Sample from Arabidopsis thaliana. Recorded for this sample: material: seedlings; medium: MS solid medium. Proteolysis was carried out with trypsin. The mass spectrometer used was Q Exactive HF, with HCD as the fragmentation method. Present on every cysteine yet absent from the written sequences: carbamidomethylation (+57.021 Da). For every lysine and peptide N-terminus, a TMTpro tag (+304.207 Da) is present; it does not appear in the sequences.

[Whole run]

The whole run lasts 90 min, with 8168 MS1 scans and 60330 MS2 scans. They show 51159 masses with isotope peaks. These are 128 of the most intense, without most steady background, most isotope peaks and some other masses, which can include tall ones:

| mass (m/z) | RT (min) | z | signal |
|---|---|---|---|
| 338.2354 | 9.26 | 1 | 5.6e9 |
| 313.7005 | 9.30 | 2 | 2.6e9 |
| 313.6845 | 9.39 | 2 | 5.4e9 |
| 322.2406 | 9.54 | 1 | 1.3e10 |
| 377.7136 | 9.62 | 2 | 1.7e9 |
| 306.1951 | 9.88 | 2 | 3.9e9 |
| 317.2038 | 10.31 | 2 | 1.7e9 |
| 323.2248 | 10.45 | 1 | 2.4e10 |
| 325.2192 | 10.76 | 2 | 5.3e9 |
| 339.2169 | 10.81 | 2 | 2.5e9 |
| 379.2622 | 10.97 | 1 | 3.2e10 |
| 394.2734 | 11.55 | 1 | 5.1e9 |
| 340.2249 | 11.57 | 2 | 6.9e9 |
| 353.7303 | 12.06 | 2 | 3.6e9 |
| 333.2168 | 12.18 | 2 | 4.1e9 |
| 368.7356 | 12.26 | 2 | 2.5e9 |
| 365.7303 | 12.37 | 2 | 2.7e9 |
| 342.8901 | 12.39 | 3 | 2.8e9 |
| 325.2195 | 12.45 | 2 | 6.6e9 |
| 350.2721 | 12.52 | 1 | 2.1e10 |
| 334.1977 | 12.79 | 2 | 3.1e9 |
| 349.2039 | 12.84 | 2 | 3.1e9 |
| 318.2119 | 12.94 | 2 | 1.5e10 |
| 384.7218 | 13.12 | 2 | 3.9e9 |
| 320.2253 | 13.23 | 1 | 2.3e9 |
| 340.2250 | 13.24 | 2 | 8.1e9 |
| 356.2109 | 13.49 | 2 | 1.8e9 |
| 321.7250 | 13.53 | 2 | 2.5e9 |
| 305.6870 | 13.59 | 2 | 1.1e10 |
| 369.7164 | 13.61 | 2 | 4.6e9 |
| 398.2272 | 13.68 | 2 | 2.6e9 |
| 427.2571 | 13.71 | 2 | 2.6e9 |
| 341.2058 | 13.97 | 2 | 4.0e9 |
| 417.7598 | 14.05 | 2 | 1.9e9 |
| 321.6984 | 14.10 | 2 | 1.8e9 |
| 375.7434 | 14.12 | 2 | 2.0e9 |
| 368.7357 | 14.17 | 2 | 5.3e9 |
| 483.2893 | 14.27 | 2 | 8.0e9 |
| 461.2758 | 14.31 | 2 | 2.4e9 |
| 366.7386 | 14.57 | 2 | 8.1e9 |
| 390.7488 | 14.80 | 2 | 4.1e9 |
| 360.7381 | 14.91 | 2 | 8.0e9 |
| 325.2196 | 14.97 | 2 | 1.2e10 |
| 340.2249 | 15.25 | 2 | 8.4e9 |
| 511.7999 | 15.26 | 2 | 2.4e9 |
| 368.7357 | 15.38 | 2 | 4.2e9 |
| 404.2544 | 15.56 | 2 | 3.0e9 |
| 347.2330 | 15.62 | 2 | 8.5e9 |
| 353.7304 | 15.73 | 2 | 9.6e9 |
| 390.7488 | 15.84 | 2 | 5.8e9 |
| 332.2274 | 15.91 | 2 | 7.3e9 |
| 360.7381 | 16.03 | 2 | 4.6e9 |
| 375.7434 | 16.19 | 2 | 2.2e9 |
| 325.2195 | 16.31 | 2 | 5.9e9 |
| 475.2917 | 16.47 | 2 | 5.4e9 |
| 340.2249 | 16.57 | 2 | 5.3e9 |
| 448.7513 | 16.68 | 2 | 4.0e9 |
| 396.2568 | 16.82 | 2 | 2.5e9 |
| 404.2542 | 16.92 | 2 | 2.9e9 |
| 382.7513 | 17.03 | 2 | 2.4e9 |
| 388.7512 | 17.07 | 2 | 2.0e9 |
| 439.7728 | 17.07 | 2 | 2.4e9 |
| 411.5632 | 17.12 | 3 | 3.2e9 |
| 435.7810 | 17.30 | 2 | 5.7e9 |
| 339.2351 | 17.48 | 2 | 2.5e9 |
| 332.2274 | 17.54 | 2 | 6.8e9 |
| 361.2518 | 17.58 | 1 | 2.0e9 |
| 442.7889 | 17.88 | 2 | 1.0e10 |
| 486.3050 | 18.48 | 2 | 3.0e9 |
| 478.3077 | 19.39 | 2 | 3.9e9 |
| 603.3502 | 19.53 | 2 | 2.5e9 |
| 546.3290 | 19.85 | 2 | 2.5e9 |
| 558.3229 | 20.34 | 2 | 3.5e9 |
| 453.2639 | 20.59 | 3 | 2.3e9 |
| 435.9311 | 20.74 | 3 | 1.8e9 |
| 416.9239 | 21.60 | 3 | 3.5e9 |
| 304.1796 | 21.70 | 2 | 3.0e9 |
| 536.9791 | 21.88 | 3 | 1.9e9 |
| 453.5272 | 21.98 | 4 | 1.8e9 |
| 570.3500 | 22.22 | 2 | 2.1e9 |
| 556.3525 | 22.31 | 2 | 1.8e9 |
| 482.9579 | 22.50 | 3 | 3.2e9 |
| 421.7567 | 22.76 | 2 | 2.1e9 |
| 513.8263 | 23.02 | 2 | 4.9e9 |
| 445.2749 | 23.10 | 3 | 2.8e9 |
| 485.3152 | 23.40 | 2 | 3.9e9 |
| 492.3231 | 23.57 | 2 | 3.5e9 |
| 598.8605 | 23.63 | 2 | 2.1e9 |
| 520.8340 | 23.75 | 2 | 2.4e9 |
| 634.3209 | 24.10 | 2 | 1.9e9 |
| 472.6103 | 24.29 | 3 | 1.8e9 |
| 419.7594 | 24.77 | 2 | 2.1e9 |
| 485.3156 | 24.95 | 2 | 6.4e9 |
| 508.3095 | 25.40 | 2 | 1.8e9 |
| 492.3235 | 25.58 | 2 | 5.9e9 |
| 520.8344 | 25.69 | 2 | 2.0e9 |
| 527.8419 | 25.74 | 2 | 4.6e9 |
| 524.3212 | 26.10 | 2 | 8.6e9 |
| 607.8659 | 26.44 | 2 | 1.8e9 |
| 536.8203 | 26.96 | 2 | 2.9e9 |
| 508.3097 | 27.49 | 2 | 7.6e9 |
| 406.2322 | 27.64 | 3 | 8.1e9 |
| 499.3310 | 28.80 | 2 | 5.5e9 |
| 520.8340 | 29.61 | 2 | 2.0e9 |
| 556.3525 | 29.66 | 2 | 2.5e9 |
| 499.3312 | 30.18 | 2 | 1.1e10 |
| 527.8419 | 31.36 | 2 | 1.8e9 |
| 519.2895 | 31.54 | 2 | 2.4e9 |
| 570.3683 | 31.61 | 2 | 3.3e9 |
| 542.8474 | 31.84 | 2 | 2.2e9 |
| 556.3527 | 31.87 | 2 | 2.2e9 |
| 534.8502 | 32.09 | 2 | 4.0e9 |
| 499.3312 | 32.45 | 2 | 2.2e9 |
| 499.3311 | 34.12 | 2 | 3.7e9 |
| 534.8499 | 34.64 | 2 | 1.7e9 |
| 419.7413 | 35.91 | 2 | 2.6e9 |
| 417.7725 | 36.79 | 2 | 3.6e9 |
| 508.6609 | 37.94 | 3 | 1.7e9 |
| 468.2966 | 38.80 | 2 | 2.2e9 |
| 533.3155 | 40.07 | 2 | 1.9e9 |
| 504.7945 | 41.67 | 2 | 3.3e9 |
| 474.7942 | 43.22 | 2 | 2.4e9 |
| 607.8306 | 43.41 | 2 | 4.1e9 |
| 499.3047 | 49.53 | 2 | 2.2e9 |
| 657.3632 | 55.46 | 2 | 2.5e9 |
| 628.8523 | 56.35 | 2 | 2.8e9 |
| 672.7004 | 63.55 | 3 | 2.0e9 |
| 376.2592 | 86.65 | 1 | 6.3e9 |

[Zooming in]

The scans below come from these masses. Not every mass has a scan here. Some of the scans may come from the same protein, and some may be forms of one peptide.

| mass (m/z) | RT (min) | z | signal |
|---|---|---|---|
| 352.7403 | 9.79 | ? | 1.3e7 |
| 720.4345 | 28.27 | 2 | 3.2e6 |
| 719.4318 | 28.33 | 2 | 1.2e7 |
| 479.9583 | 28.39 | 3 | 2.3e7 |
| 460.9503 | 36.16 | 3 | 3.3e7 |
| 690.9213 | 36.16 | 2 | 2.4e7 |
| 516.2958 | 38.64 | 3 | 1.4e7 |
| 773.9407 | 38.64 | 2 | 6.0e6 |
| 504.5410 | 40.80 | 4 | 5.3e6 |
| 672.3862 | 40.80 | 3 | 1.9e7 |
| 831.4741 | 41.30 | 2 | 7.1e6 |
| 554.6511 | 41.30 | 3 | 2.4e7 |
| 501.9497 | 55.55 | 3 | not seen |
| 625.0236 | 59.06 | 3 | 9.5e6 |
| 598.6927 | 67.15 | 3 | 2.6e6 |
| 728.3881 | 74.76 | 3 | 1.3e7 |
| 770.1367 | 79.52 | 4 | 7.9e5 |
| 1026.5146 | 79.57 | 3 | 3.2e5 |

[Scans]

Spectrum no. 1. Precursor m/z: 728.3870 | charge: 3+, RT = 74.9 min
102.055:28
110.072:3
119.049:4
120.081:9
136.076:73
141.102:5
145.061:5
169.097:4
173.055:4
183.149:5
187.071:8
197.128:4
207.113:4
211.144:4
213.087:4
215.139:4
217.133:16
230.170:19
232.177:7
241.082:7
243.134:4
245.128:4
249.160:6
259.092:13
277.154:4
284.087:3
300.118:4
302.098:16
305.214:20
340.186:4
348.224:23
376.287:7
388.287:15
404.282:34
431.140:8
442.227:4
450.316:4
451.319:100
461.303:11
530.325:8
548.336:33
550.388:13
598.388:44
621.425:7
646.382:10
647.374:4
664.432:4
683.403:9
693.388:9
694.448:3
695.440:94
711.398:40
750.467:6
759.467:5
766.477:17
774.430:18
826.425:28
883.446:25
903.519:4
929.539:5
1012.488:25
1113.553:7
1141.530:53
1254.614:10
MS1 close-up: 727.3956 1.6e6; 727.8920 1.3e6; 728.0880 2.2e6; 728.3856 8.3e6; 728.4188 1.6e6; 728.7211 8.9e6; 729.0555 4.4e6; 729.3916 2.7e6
Labelled peaks: {"y1 +K": 451.319, "y2 +F": 598.388, "y3 +P": 695.440, "y3^2+": 348.224, "y4 +A": 766.477, "y5 +Y": 929.539, "b1 +V": 404.282, "b2 +G": 461.303, "b3 +S": 548.336, "b4 +Y": 711.398, "b5 +N(deam)": 826.425, "b6 +G": 883.446, "b7 +E": 1012.488, "b8 +E": 1141.530, "b9 +I": 1254.614, "b3-H2O": 530.325, "b4-H2O": 693.388, "a1": 376.287, "a4": 683.403, "int AP-CO": 141.102, "int GS": 145.061, "int AP": 169.097, "int N(deam)G": 173.055, "int GE": 187.071, "int EI-CO": 215.139, "int PF-CO": 217.133, "int EE-H2O": 241.082, "int EI": 243.134, "int PF": 245.128, "int IY-CO": 249.160, "int EE": 259.092, "int IY": 277.154, "int N(deam)GE-H2O": 284.087, "int N(deam)GE": 302.098, "int N(deam)GEE": 431.140, "immonium E": 102.055, "immonium F": 120.081, "immonium Y": 136.076, "intact tag": 305.214}
First choice: VGSYN(deam)GEEIYAPFK (confident)
From: Inositol-3-phosphate synthase isozyme 2 (IPS2, Q38862)

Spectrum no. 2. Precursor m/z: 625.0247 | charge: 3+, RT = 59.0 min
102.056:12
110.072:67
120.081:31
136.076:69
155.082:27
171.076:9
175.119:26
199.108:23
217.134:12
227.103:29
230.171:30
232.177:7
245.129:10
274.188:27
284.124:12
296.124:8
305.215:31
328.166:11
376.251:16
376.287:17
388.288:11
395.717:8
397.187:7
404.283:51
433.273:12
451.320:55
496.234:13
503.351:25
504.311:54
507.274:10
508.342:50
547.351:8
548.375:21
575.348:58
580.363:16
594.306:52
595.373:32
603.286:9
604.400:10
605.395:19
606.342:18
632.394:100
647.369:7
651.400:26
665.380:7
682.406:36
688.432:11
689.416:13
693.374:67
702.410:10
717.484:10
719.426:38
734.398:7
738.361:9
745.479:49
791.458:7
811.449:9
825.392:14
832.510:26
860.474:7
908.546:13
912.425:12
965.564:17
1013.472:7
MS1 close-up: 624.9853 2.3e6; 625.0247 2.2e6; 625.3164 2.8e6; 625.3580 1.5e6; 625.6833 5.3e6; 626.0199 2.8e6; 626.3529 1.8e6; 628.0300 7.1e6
Labelled peaks: {"y1 +K": 451.320, "y2 +G": 508.342, "y3 +S": 595.373, "y4 +S": 682.406, "y5 +E": 811.449, "b1 +V": 404.283, "b2 +V": 503.351, "b3 +E": 632.394, "b4 +I": 745.479, "b5 +Y": 908.546, "b6 +G": 965.564, "y4-NH3": 665.380, "a1": 376.287, "a3": 604.400, "a4": 717.484, "int GPE": 284.124, "immonium E": 102.056, "immonium Y": 136.076, "intact tag": 305.215}
First choice: VVEIYGPESSGK (confident)
From: DNA repair protein recA homolog 1, chloroplastic (RECA, Q39199)

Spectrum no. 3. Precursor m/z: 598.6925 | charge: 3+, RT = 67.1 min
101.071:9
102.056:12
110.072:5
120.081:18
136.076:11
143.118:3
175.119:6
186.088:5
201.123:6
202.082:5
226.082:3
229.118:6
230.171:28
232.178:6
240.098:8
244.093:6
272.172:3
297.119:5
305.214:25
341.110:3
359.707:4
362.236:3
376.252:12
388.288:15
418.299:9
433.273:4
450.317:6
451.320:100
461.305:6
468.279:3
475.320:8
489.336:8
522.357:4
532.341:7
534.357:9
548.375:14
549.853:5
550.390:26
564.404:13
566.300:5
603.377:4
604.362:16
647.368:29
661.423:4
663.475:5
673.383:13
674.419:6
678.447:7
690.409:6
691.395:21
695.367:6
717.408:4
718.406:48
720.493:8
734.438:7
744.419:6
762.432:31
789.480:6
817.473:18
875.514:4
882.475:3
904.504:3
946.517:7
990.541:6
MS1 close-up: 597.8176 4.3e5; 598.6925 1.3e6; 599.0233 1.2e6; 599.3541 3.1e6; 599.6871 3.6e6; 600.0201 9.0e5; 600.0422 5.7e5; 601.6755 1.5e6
Labelled peaks: {"y1 +K": 451.320, "y2 +V": 550.390, "y3 +L": 663.475, "y4 +G": 720.493, "b1 +G": 362.236, "b2 +L": 475.320, "b3 +G": 532.341, "b4 +D": 647.368, "b5 +A": 718.406, "b6 +V": 817.473, "b7 +E": 946.517, "a5": 690.409, "a6": 789.480, "int GDA": 244.093, "immonium Q": 101.071, "immonium E": 102.056, "intact tag": 305.214}
First choice: GLGDAVEQGLVK (confident)
From: Uncharacterized oxidoreductase At1g06690, chloroplastic (At1g06690, Q94A68)

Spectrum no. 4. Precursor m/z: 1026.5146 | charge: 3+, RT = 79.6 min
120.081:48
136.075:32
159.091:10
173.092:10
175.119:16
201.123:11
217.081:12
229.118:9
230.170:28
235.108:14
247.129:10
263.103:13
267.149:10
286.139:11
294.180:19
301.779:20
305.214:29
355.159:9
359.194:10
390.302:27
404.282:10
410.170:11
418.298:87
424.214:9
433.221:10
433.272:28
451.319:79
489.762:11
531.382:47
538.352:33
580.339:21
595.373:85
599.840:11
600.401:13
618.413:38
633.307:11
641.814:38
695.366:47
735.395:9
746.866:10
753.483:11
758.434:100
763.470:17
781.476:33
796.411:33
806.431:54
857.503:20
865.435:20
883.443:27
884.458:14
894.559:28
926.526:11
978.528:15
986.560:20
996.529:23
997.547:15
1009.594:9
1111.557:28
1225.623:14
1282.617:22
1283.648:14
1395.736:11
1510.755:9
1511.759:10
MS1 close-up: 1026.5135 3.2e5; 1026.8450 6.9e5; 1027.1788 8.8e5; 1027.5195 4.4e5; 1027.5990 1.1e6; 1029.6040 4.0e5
Labelled peaks: {"y1 +K": 451.319, "y2 +S": 538.352, "y3 +G": 595.373, "y4 +Y": 758.434, "y5 +V": 857.503, "b2 +GA": 433.272, "b3 +F": 580.339, "b4 +D": 695.366, "b5 +T": 796.411, "b6 +S": 883.443, "b7 +L": 996.529, "b8 +D": 1111.557, "b10 +NG": 1282.617, "b6-H2O": 865.435, "b7-H2O": 978.528, "int TA": 173.092, "int SL": 201.123, "int DT": 217.081, "int LD": 229.118, "int FD-CO": 235.108, "int FD": 263.103, "int GID": 286.139, "int DFF": 410.170, "immonium F": 120.081, "immonium Y": 136.075, "intact tag": 305.214}
First choice: GAFDTSLDNGIDFFDTAEVYGSK (confident)
From: Uncharacterized oxidoreductase At1g06690, chloroplastic (At1g06690, Q94A68)

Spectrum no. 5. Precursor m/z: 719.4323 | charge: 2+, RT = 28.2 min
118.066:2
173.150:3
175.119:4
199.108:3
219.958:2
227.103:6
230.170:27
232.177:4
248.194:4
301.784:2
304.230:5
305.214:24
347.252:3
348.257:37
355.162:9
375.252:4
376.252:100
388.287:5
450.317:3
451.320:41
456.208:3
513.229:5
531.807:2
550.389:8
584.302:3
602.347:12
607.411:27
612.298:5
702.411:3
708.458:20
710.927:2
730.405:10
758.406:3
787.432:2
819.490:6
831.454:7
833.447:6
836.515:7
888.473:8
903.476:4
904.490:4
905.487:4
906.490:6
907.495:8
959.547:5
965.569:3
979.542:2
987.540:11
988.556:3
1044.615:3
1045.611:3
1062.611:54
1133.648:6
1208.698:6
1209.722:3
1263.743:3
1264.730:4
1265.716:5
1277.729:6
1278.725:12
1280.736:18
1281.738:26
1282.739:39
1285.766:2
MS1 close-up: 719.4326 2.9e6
Labelled peaks: {"y1 +K": 451.320, "y2 +V": 550.389, "y3 +G": 607.411, "y4 +T": 708.458, "y5 +Q": 836.515, "y7 +PE": 1062.611, "y7^2+": 531.807, "b1 +A": 376.252, "b3 +PE": 602.347, "b4 +Q": 730.405, "b5 +T": 831.454, "b6 +G": 888.473, "b7 +V": 987.540, "y5-NH3": 819.490, "a1": 348.257, "a4": 702.411, "a7": 959.547, "int PE-CO": 199.108, "int PE": 227.103, "int PEQ": 355.162, "int PEQT": 456.208, "int PEQTG": 513.229, "int PEQTGV": 612.298, "intact tag": 305.214}
First choice: APEQTGVK (confident)
From: Uncharacterized oxidoreductase At1g06690, chloroplastic (At1g06690, Q94A68)

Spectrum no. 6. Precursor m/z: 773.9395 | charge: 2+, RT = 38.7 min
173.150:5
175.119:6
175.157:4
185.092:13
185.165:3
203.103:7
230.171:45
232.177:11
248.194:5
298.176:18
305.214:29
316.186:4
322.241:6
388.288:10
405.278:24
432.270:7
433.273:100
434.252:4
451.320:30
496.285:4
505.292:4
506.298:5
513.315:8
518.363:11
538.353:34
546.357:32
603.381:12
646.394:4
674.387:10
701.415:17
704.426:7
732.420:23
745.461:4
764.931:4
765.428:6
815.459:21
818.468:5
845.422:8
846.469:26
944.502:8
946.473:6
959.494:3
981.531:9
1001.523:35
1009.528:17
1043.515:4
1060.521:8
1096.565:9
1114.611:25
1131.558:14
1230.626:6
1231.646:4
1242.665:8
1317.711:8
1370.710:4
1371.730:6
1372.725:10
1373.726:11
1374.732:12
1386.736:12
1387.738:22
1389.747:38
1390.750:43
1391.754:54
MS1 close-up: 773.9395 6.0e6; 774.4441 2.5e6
Labelled peaks: {"y1 +K": 451.320, "y2 +S": 538.353, "y3 +Y": 701.415, "y4 +N": 815.459, "y5 +E": 944.502, "y6 +G": 1001.523, "y7 +I": 1114.611, "b1 +Q": 433.273, "b2 +I": 546.357, "b3 +G": 603.381, "b4 +E": 732.420, "b5 +N": 846.469, "b6 +Y": 1009.528, "b7 +S": 1096.565, "a1": 405.278, "a2": 518.363, "a4": 704.426, "a5": 818.468, "a6": 981.531, "parent-H2O^2+": 764.931, "parent-NH3^2+": 765.428, "intact tag": 305.214}
First choice: QIGENYSK (confident)
From: Uncharacterized oxidoreductase At1g06690, chloroplastic (At1g06690, Q94A68)

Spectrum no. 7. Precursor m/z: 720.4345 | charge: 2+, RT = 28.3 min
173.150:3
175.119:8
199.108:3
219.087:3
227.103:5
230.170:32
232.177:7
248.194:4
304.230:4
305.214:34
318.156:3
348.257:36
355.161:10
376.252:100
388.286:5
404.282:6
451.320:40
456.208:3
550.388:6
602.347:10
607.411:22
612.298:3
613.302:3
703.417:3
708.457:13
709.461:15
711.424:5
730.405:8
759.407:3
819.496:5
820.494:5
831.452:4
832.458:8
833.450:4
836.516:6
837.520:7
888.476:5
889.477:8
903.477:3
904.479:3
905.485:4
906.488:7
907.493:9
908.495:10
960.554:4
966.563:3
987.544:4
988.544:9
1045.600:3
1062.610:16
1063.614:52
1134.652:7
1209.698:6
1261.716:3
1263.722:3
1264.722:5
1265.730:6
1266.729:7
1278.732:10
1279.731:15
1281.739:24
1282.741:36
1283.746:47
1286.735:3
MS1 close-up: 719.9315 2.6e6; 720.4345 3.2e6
Labelled peaks: {"y1 +K": 451.320, "y2 +V": 550.388, "y3 +G": 607.411, "y4 +T": 708.457, "y5 +Q": 836.516, "y7 +PE": 1062.610, "b1 +A": 376.252, "b3 +PE": 602.347, "b4 +Q": 730.405, "b5 +T": 831.452, "b6 +G": 888.476, "b7 +V": 987.544, "y5-NH3": 819.496, "a1": 348.257, "int PEQ": 355.161, "int PEQT": 456.208, "int PEQTGV": 612.298, "intact tag": 305.214, "int PEQTGV isotope": 613.302, "y4 isotope": 709.461, "y5-NH3 isotope": 820.494, "b5 isotope": 832.458, "y5 isotope": 837.520, "b6 isotope": 889.477, "b7 isotope": 988.544, "y7 isotope": 1063.614}
First choice: APEQTGVK isolated at M+2 (confident)
From: Uncharacterized oxidoreductase At1g06690, chloroplastic (At1g06690, Q94A68)

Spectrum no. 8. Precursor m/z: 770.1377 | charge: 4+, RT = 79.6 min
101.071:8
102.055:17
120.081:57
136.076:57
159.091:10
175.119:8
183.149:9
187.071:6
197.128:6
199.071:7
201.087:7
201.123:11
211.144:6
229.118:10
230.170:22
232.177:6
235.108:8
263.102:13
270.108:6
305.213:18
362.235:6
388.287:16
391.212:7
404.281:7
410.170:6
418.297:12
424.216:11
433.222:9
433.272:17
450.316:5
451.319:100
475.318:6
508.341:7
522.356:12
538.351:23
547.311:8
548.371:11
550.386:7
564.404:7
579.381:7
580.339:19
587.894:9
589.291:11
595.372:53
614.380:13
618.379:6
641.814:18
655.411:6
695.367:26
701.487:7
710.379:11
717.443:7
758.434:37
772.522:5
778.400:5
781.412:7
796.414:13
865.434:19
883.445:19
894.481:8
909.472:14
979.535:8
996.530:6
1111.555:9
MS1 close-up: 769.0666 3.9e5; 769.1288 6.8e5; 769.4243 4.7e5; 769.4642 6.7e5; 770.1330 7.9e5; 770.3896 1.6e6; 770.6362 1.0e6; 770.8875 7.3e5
Same neutral mass as scan 4, at another charge and at about the same time. Recurring here: scan 4's b5, b6, b7, b8, y1, y2, y3 and y4.
Labelled peaks: {"y1 +K": 451.319, "y2 +S": 538.351, "y3 +G": 595.372, "y4 +Y": 758.434, "b1 +G": 362.235, "b2 +A": 433.272, "b3 +F": 580.339, "b4 +D": 695.367, "b5 +T": 796.414, "b6 +S": 883.445, "b7 +L": 996.530, "b8 +D": 1111.555, "b5-H2O": 778.400, "b6-H2O": 865.434, "int AE": 201.087, "int SL": 201.123, "int LD": 229.118, "int FD-CO": 235.108, "int FD": 263.102, "int DFF": 410.170, "immonium E": 102.055, "immonium F": 120.081, "immonium Y": 136.076, "intact tag": 305.213}
First choice: GAFDTSLDNGIDFFDTAEVYGSK (confident)
From: Uncharacterized oxidoreductase At1g06690, chloroplastic (At1g06690, Q94A68)

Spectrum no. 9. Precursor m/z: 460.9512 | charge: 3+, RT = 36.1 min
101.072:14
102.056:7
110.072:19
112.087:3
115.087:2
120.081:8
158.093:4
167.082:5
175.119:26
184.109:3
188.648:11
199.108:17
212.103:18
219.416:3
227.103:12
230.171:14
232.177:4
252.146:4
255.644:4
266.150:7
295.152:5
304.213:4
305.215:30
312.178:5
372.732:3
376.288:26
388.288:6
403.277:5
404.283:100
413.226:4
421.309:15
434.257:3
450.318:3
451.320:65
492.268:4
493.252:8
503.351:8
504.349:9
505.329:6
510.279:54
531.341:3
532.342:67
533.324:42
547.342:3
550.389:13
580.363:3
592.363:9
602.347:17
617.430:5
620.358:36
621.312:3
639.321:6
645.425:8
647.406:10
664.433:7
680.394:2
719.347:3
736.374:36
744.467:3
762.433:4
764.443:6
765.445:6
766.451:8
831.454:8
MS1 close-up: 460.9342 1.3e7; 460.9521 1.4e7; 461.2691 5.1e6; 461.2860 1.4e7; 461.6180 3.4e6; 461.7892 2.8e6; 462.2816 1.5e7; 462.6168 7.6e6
Labelled peaks: {"y1 +K": 451.320, "y2 +V": 550.389, "y3 +N": 664.433, "b1 +V": 404.283, "b2 +E": 533.324, "b3 +S": 620.358, "b5 +PN": 831.454, "y3-NH3": 647.406, "y4-NH3^2+": 372.732, "b3-H2O": 602.347, "a1": 376.288, "a2": 505.329, "a3": 592.363, "int PN-CO": 184.109, "int PN": 212.103, "immonium E": 102.056, "intact tag": 305.215}
First choice: VESPNVK (confident)
From: Inositol-3-phosphate synthase isozyme 2 (IPS2, Q38862) (or a close relative)
Likely interfering peptide: VQIPEPTHR, 3+, precursor 460.93. Ions: y1 175.119, y2 312.178, y3 413.226, y4 510.279, b2 532.342, y5 639.321, b3 645.425, y6 736.374

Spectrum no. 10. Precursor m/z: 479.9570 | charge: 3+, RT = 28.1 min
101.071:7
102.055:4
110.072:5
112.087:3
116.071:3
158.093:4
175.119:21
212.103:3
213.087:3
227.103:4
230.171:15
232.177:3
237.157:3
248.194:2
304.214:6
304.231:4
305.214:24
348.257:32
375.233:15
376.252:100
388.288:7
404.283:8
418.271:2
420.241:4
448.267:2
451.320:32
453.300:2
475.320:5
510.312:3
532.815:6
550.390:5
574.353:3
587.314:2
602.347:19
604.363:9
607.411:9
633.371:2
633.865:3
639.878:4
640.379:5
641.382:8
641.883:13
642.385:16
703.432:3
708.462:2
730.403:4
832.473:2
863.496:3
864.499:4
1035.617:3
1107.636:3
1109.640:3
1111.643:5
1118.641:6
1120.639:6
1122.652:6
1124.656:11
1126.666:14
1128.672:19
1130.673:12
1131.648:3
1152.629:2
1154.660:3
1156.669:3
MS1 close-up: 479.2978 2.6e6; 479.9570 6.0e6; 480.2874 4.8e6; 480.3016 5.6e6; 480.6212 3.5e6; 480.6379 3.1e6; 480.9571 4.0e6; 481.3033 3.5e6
The same neutral mass as scan 5, in a different charge state and at about the same time. The peaks in common include that scan's b1, b3, b4, y1, y2, y3 and y4.
Labelled peaks: {"y1 +K": 451.320, "y2 +V": 550.390, "y3 +G": 607.411, "y4 +T": 708.462, "b1 +A": 376.252, "b3 +PE": 602.347, "b4 +Q": 730.403, "a1": 348.257, "a3": 574.353, "immonium Q": 101.071, "immonium E": 102.055, "intact tag": 305.214}
First choice: APEQTGVK (confident)
From: Uncharacterized oxidoreductase At1g06690, chloroplastic (At1g06690, Q94A68)

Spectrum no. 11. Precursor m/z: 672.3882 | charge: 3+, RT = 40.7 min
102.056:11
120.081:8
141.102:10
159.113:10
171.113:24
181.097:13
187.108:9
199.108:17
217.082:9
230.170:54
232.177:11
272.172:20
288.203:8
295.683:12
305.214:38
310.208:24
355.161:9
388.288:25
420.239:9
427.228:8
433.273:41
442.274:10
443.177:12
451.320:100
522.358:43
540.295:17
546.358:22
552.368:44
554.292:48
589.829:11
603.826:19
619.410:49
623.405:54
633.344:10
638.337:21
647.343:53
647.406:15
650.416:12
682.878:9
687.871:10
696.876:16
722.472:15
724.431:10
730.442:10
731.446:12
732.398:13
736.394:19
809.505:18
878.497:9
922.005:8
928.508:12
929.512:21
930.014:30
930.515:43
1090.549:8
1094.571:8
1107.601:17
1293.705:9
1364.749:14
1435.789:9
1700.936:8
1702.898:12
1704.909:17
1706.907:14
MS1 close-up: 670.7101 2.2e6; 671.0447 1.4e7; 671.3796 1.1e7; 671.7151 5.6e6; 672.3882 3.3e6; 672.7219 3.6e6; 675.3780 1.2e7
Labelled peaks: {"y1 +K": 451.320, "y2 +T": 552.368, "y3 +A": 623.405, "y4 +V": 722.472, "y5 +S": 809.505, "b2^2+ +ER": 295.683, "b7^2+": 554.292, "b8^2+ +V": 603.826, "b9^2+ +S": 647.343, "b10^2+ +V": 696.876, "b11^2+ +A": 732.398, "b3-NH3": 736.394, "b7-NH3": 1090.549, "b9-H2O^2+": 638.337, "b10-H2O^2+": 687.871, "int PGAE": 355.161, "immonium E": 102.056, "intact tag": 305.214}
First choice: ERYPGAEVSVATK (confident)
From: Uncharacterized oxidoreductase At1g06690, chloroplastic (At1g06690, Q94A68)

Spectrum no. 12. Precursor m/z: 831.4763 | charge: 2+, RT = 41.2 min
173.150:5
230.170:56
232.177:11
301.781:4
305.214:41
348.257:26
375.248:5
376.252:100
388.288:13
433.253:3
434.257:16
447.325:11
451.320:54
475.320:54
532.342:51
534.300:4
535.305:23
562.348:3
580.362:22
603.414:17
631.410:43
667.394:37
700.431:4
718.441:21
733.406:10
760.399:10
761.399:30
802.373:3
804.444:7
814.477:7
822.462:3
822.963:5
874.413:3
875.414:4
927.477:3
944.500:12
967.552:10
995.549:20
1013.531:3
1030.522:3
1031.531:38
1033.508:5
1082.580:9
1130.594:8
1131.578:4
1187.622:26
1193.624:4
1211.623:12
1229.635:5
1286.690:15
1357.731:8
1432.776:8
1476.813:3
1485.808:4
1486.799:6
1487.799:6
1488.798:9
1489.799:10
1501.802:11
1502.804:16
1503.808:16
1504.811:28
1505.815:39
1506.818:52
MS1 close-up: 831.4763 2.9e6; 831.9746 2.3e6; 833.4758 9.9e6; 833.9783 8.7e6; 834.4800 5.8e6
Labelled peaks: {"y1 +K": 451.320, "y2 +E": 580.362, "y3 +S": 667.394, "y5 +NY": 944.500, "y6 +S": 1031.531, "y7 +V": 1130.594, "y8 +G": 1187.622, "y9 +V": 1286.690, "b1 +A": 376.252, "b2 +V": 475.320, "b3 +G": 532.342, "b4 +V": 631.410, "b5 +S": 718.441, "b7 +NY": 995.549, "b8 +S": 1082.580, "b9 +E": 1211.623, "y2-H2O": 562.348, "y5-NH3": 927.477, "y6-H2O": 1013.531, "b5-H2O": 700.431, "b6-H2O": 814.477, "a1": 348.257, "a2": 447.325, "a4": 603.414, "a7": 967.552, "parent-H2O^2+": 822.462, "parent-NH3^2+": 822.963, "intact tag": 305.214}
First choice: AVGVSNYSEK (confident)
From: Uncharacterized oxidoreductase At1g06690, chloroplastic (At1g06690, Q94A68)

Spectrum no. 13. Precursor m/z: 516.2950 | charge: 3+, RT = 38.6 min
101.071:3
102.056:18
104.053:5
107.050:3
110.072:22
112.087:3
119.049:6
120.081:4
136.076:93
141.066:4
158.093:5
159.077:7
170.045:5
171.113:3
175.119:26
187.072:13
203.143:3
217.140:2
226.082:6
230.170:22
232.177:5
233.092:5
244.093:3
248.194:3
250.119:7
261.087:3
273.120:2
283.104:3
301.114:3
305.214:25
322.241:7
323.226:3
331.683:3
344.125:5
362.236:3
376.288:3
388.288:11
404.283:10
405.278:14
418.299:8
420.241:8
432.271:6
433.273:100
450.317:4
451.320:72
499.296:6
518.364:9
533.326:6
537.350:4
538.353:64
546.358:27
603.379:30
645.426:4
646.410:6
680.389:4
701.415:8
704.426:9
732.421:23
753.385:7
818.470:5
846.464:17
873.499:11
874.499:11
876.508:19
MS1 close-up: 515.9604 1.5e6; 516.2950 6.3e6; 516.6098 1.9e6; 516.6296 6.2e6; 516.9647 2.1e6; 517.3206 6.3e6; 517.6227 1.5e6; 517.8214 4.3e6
The same neutral mass as scan 6, at another charge and at about the same time. Shared peaks include that scan's b1, b2, b3, b4, b5, y1, y2 and y3.
Labelled peaks: {"y1 +K": 451.320, "y2 +S": 538.353, "y3 +Y": 701.415, "b1 +Q": 433.273, "b2 +I": 546.358, "b3 +G": 603.379, "b4 +E": 732.421, "b5 +N": 846.464, "a1": 405.278, "a2": 518.364, "a4": 704.426, "a5": 818.470, "int GE-CO": 159.077, "int IG": 171.113, "int GE": 187.072, "int EN-H2O": 226.082, "int EN": 244.093, "int GEN-H2O": 283.104, "int GEN": 301.114, "immonium Q": 101.071, "immonium E": 102.056, "immonium Y": 136.076, "intact tag": 305.214}
First choice: QIGENYSK (confident)
From: Uncharacterized oxidoreductase At1g06690, chloroplastic (At1g06690, Q94A68)

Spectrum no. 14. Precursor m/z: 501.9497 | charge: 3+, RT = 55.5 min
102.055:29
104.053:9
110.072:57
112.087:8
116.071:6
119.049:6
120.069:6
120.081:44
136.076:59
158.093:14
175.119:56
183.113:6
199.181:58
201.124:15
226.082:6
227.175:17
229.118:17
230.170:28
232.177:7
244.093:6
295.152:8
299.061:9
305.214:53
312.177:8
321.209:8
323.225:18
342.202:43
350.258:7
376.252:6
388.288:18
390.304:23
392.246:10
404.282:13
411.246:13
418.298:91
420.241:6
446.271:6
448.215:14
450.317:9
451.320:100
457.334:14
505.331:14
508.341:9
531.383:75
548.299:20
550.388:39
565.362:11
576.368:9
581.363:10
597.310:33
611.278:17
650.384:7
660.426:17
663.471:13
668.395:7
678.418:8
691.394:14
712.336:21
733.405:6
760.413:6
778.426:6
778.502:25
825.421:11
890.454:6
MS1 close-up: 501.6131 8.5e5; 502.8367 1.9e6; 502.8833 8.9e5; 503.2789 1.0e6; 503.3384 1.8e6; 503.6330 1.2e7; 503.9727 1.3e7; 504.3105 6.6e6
Labelled peaks: {"y1 +R": 175.119, "y2 +H": 312.177, "y3 +V": 411.246, "y5 +GE": 597.310, "y6 +D": 712.336, "y7 +L": 825.421, "b1 +L": 418.298, "b2 +L": 531.383, "b3 +M(ox)": 678.418, "y1-NH3": 158.093, "y2-NH3": 295.152, "a1": 390.304, "immonium E": 102.055, "immonium M": 104.053, "immonium H": 110.072, "immonium R-NH3": 112.087, "intact tag": 305.214}
First choice: LLM(ox)LDGEVHR isolated at M+1 (confident)
From: DNA repair protein recA homolog 1, chloroplastic (RECA, Q39199)

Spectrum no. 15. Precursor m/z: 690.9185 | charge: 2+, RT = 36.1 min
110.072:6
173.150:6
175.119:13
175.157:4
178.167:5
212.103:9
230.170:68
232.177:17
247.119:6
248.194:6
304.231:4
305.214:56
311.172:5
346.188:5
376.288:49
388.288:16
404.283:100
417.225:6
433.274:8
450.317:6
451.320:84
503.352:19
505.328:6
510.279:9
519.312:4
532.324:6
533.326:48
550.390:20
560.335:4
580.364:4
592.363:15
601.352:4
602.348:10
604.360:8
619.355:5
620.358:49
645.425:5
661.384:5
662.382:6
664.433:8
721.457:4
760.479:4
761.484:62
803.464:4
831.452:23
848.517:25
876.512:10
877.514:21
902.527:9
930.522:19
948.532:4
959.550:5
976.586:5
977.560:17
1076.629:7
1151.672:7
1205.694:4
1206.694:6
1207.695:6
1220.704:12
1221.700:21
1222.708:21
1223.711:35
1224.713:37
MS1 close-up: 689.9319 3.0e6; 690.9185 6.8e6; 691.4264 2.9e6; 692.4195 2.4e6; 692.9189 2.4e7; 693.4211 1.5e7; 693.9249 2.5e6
Same neutral mass as scan 9, at another charge and at about the same time. Recurring here: scan 9's b1, b2, b3, b5, y1, y2 and y3.
Labelled peaks: {"y1 +K": 451.320, "y2 +V": 550.390, "y3 +N": 664.433, "y4 +P": 761.484, "y5 +S": 848.517, "y6 +E": 977.560, "b1 +V": 404.283, "b2 +E": 533.326, "b3 +S": 620.358, "b5 +PN": 831.452, "b6 +V": 930.522, "y6-H2O": 959.550, "b3-H2O": 602.348, "a1": 376.288, "a2": 505.328, "a3": 592.363, "a5": 803.464, "a6": 902.527, "int PN": 212.103, "int PNV": 311.172, "intact tag": 305.214}
First choice: VESPNVK (confident)
From: Inositol-3-phosphate synthase isozyme 2 (IPS2, Q38862) (or a close relative)

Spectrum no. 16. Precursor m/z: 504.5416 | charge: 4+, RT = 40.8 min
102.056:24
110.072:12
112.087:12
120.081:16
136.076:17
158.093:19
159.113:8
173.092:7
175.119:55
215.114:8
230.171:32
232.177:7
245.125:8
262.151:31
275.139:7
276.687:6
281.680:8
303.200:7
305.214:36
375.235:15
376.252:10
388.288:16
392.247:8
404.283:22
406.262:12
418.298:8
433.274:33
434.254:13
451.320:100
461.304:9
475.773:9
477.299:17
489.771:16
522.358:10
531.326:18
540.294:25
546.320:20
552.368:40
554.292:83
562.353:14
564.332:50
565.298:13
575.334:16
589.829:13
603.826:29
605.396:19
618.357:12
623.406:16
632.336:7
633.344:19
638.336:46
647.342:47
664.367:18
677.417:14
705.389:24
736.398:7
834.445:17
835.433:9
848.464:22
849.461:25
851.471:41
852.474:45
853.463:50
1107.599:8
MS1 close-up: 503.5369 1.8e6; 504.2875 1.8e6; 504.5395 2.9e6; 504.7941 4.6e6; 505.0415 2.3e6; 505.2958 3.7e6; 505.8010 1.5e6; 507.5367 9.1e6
Same neutral mass as scan 11, at another charge and at about the same time. Recurring here: that scan's b7^2+, b8^2+, b9^2+, y1, y2 and y3.
Labelled peaks: {"y1 +K": 451.320, "y2 +T": 552.368, "y2^2+": 276.687, "y3 +A": 623.406, "b1 +E": 434.254, "b6^2+": 489.771, "b7^2+ +E": 554.292, "b8^2+ +V": 603.826, "b9^2+ +S": 647.342, "y3-H2O": 605.396, "y3-H2O^2+": 303.200, "y8-NH3^2+": 546.320, "b3-NH3": 736.398, "b9-H2O^2+": 638.336, "a1": 406.262, "immonium E": 102.056, "immonium R-NH3": 112.087, "immonium Y": 136.076, "intact tag": 305.214}
First choice: ERYPGAEVSVATK (confident)
From: Uncharacterized oxidoreductase At1g06690, chloroplastic (At1g06690, Q94A68)

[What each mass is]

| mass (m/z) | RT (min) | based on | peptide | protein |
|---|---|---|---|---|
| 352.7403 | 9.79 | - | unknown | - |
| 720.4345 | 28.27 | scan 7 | APEQTGVK isolated at M+2 | At1g06690 |
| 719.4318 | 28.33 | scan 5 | APEQTGVK | At1g06690 |
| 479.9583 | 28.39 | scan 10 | APEQTGVK | At1g06690 |
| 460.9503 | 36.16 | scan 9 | VESPNVK | IPS2 (or a close relative) |
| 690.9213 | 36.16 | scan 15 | VESPNVK | IPS2 (or a close relative) |
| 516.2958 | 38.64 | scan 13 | QIGENYSK | At1g06690 |
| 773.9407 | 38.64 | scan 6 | QIGENYSK | At1g06690 |
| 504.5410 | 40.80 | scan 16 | ERYPGAEVSVATK | At1g06690 |
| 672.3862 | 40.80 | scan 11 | ERYPGAEVSVATK | At1g06690 |
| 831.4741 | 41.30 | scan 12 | AVGVSNYSEK | At1g06690 |
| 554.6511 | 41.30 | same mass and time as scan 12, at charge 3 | AVGVSNYSEK | At1g06690 |
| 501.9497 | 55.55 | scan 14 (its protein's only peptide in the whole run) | LLM(ox)LDGEVHR isolated at M+1 | RECA (rests on one peptide) |
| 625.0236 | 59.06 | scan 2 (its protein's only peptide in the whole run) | VVEIYGPESSGK | RECA (rests on one peptide) |
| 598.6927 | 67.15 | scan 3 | GLGDAVEQGLVK | At1g06690 |
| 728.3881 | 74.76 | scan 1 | VGSYN(deam)GEEIYAPFK | IPS2 |
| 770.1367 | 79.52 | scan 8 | GAFDTSLDNGIDFFDTAEVYGSK | At1g06690 |
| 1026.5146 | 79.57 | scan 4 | GAFDTSLDNGIDFFDTAEVYGSK | At1g06690 |

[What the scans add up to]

- Scans 1, 9 and 15: 2 peptides of Inositol-3-phosphate synthase isozyme 2 (IPS2, Q38862). These scans cover residues 8-14 and 113-126 of its 510 residues. 1 of the peptides could also come from a close relative.
- Scans 2 and 14: 2 peptides of DNA repair protein recA homolog 1, chloroplastic (RECA, Q39199). These scans cover residues 137-148 and 403-412 of its 439 residues.
- Scans 3, 4, 5, 6, 7, 8, 10, 11, 12, 13 and 16: 6 peptides of Uncharacterized oxidoreductase At1g06690, chloroplastic (At1g06690, Q94A68). These scans cover residues 89-111, 132-144, 192-213, 242-249 and 305-312 of its 377 residues.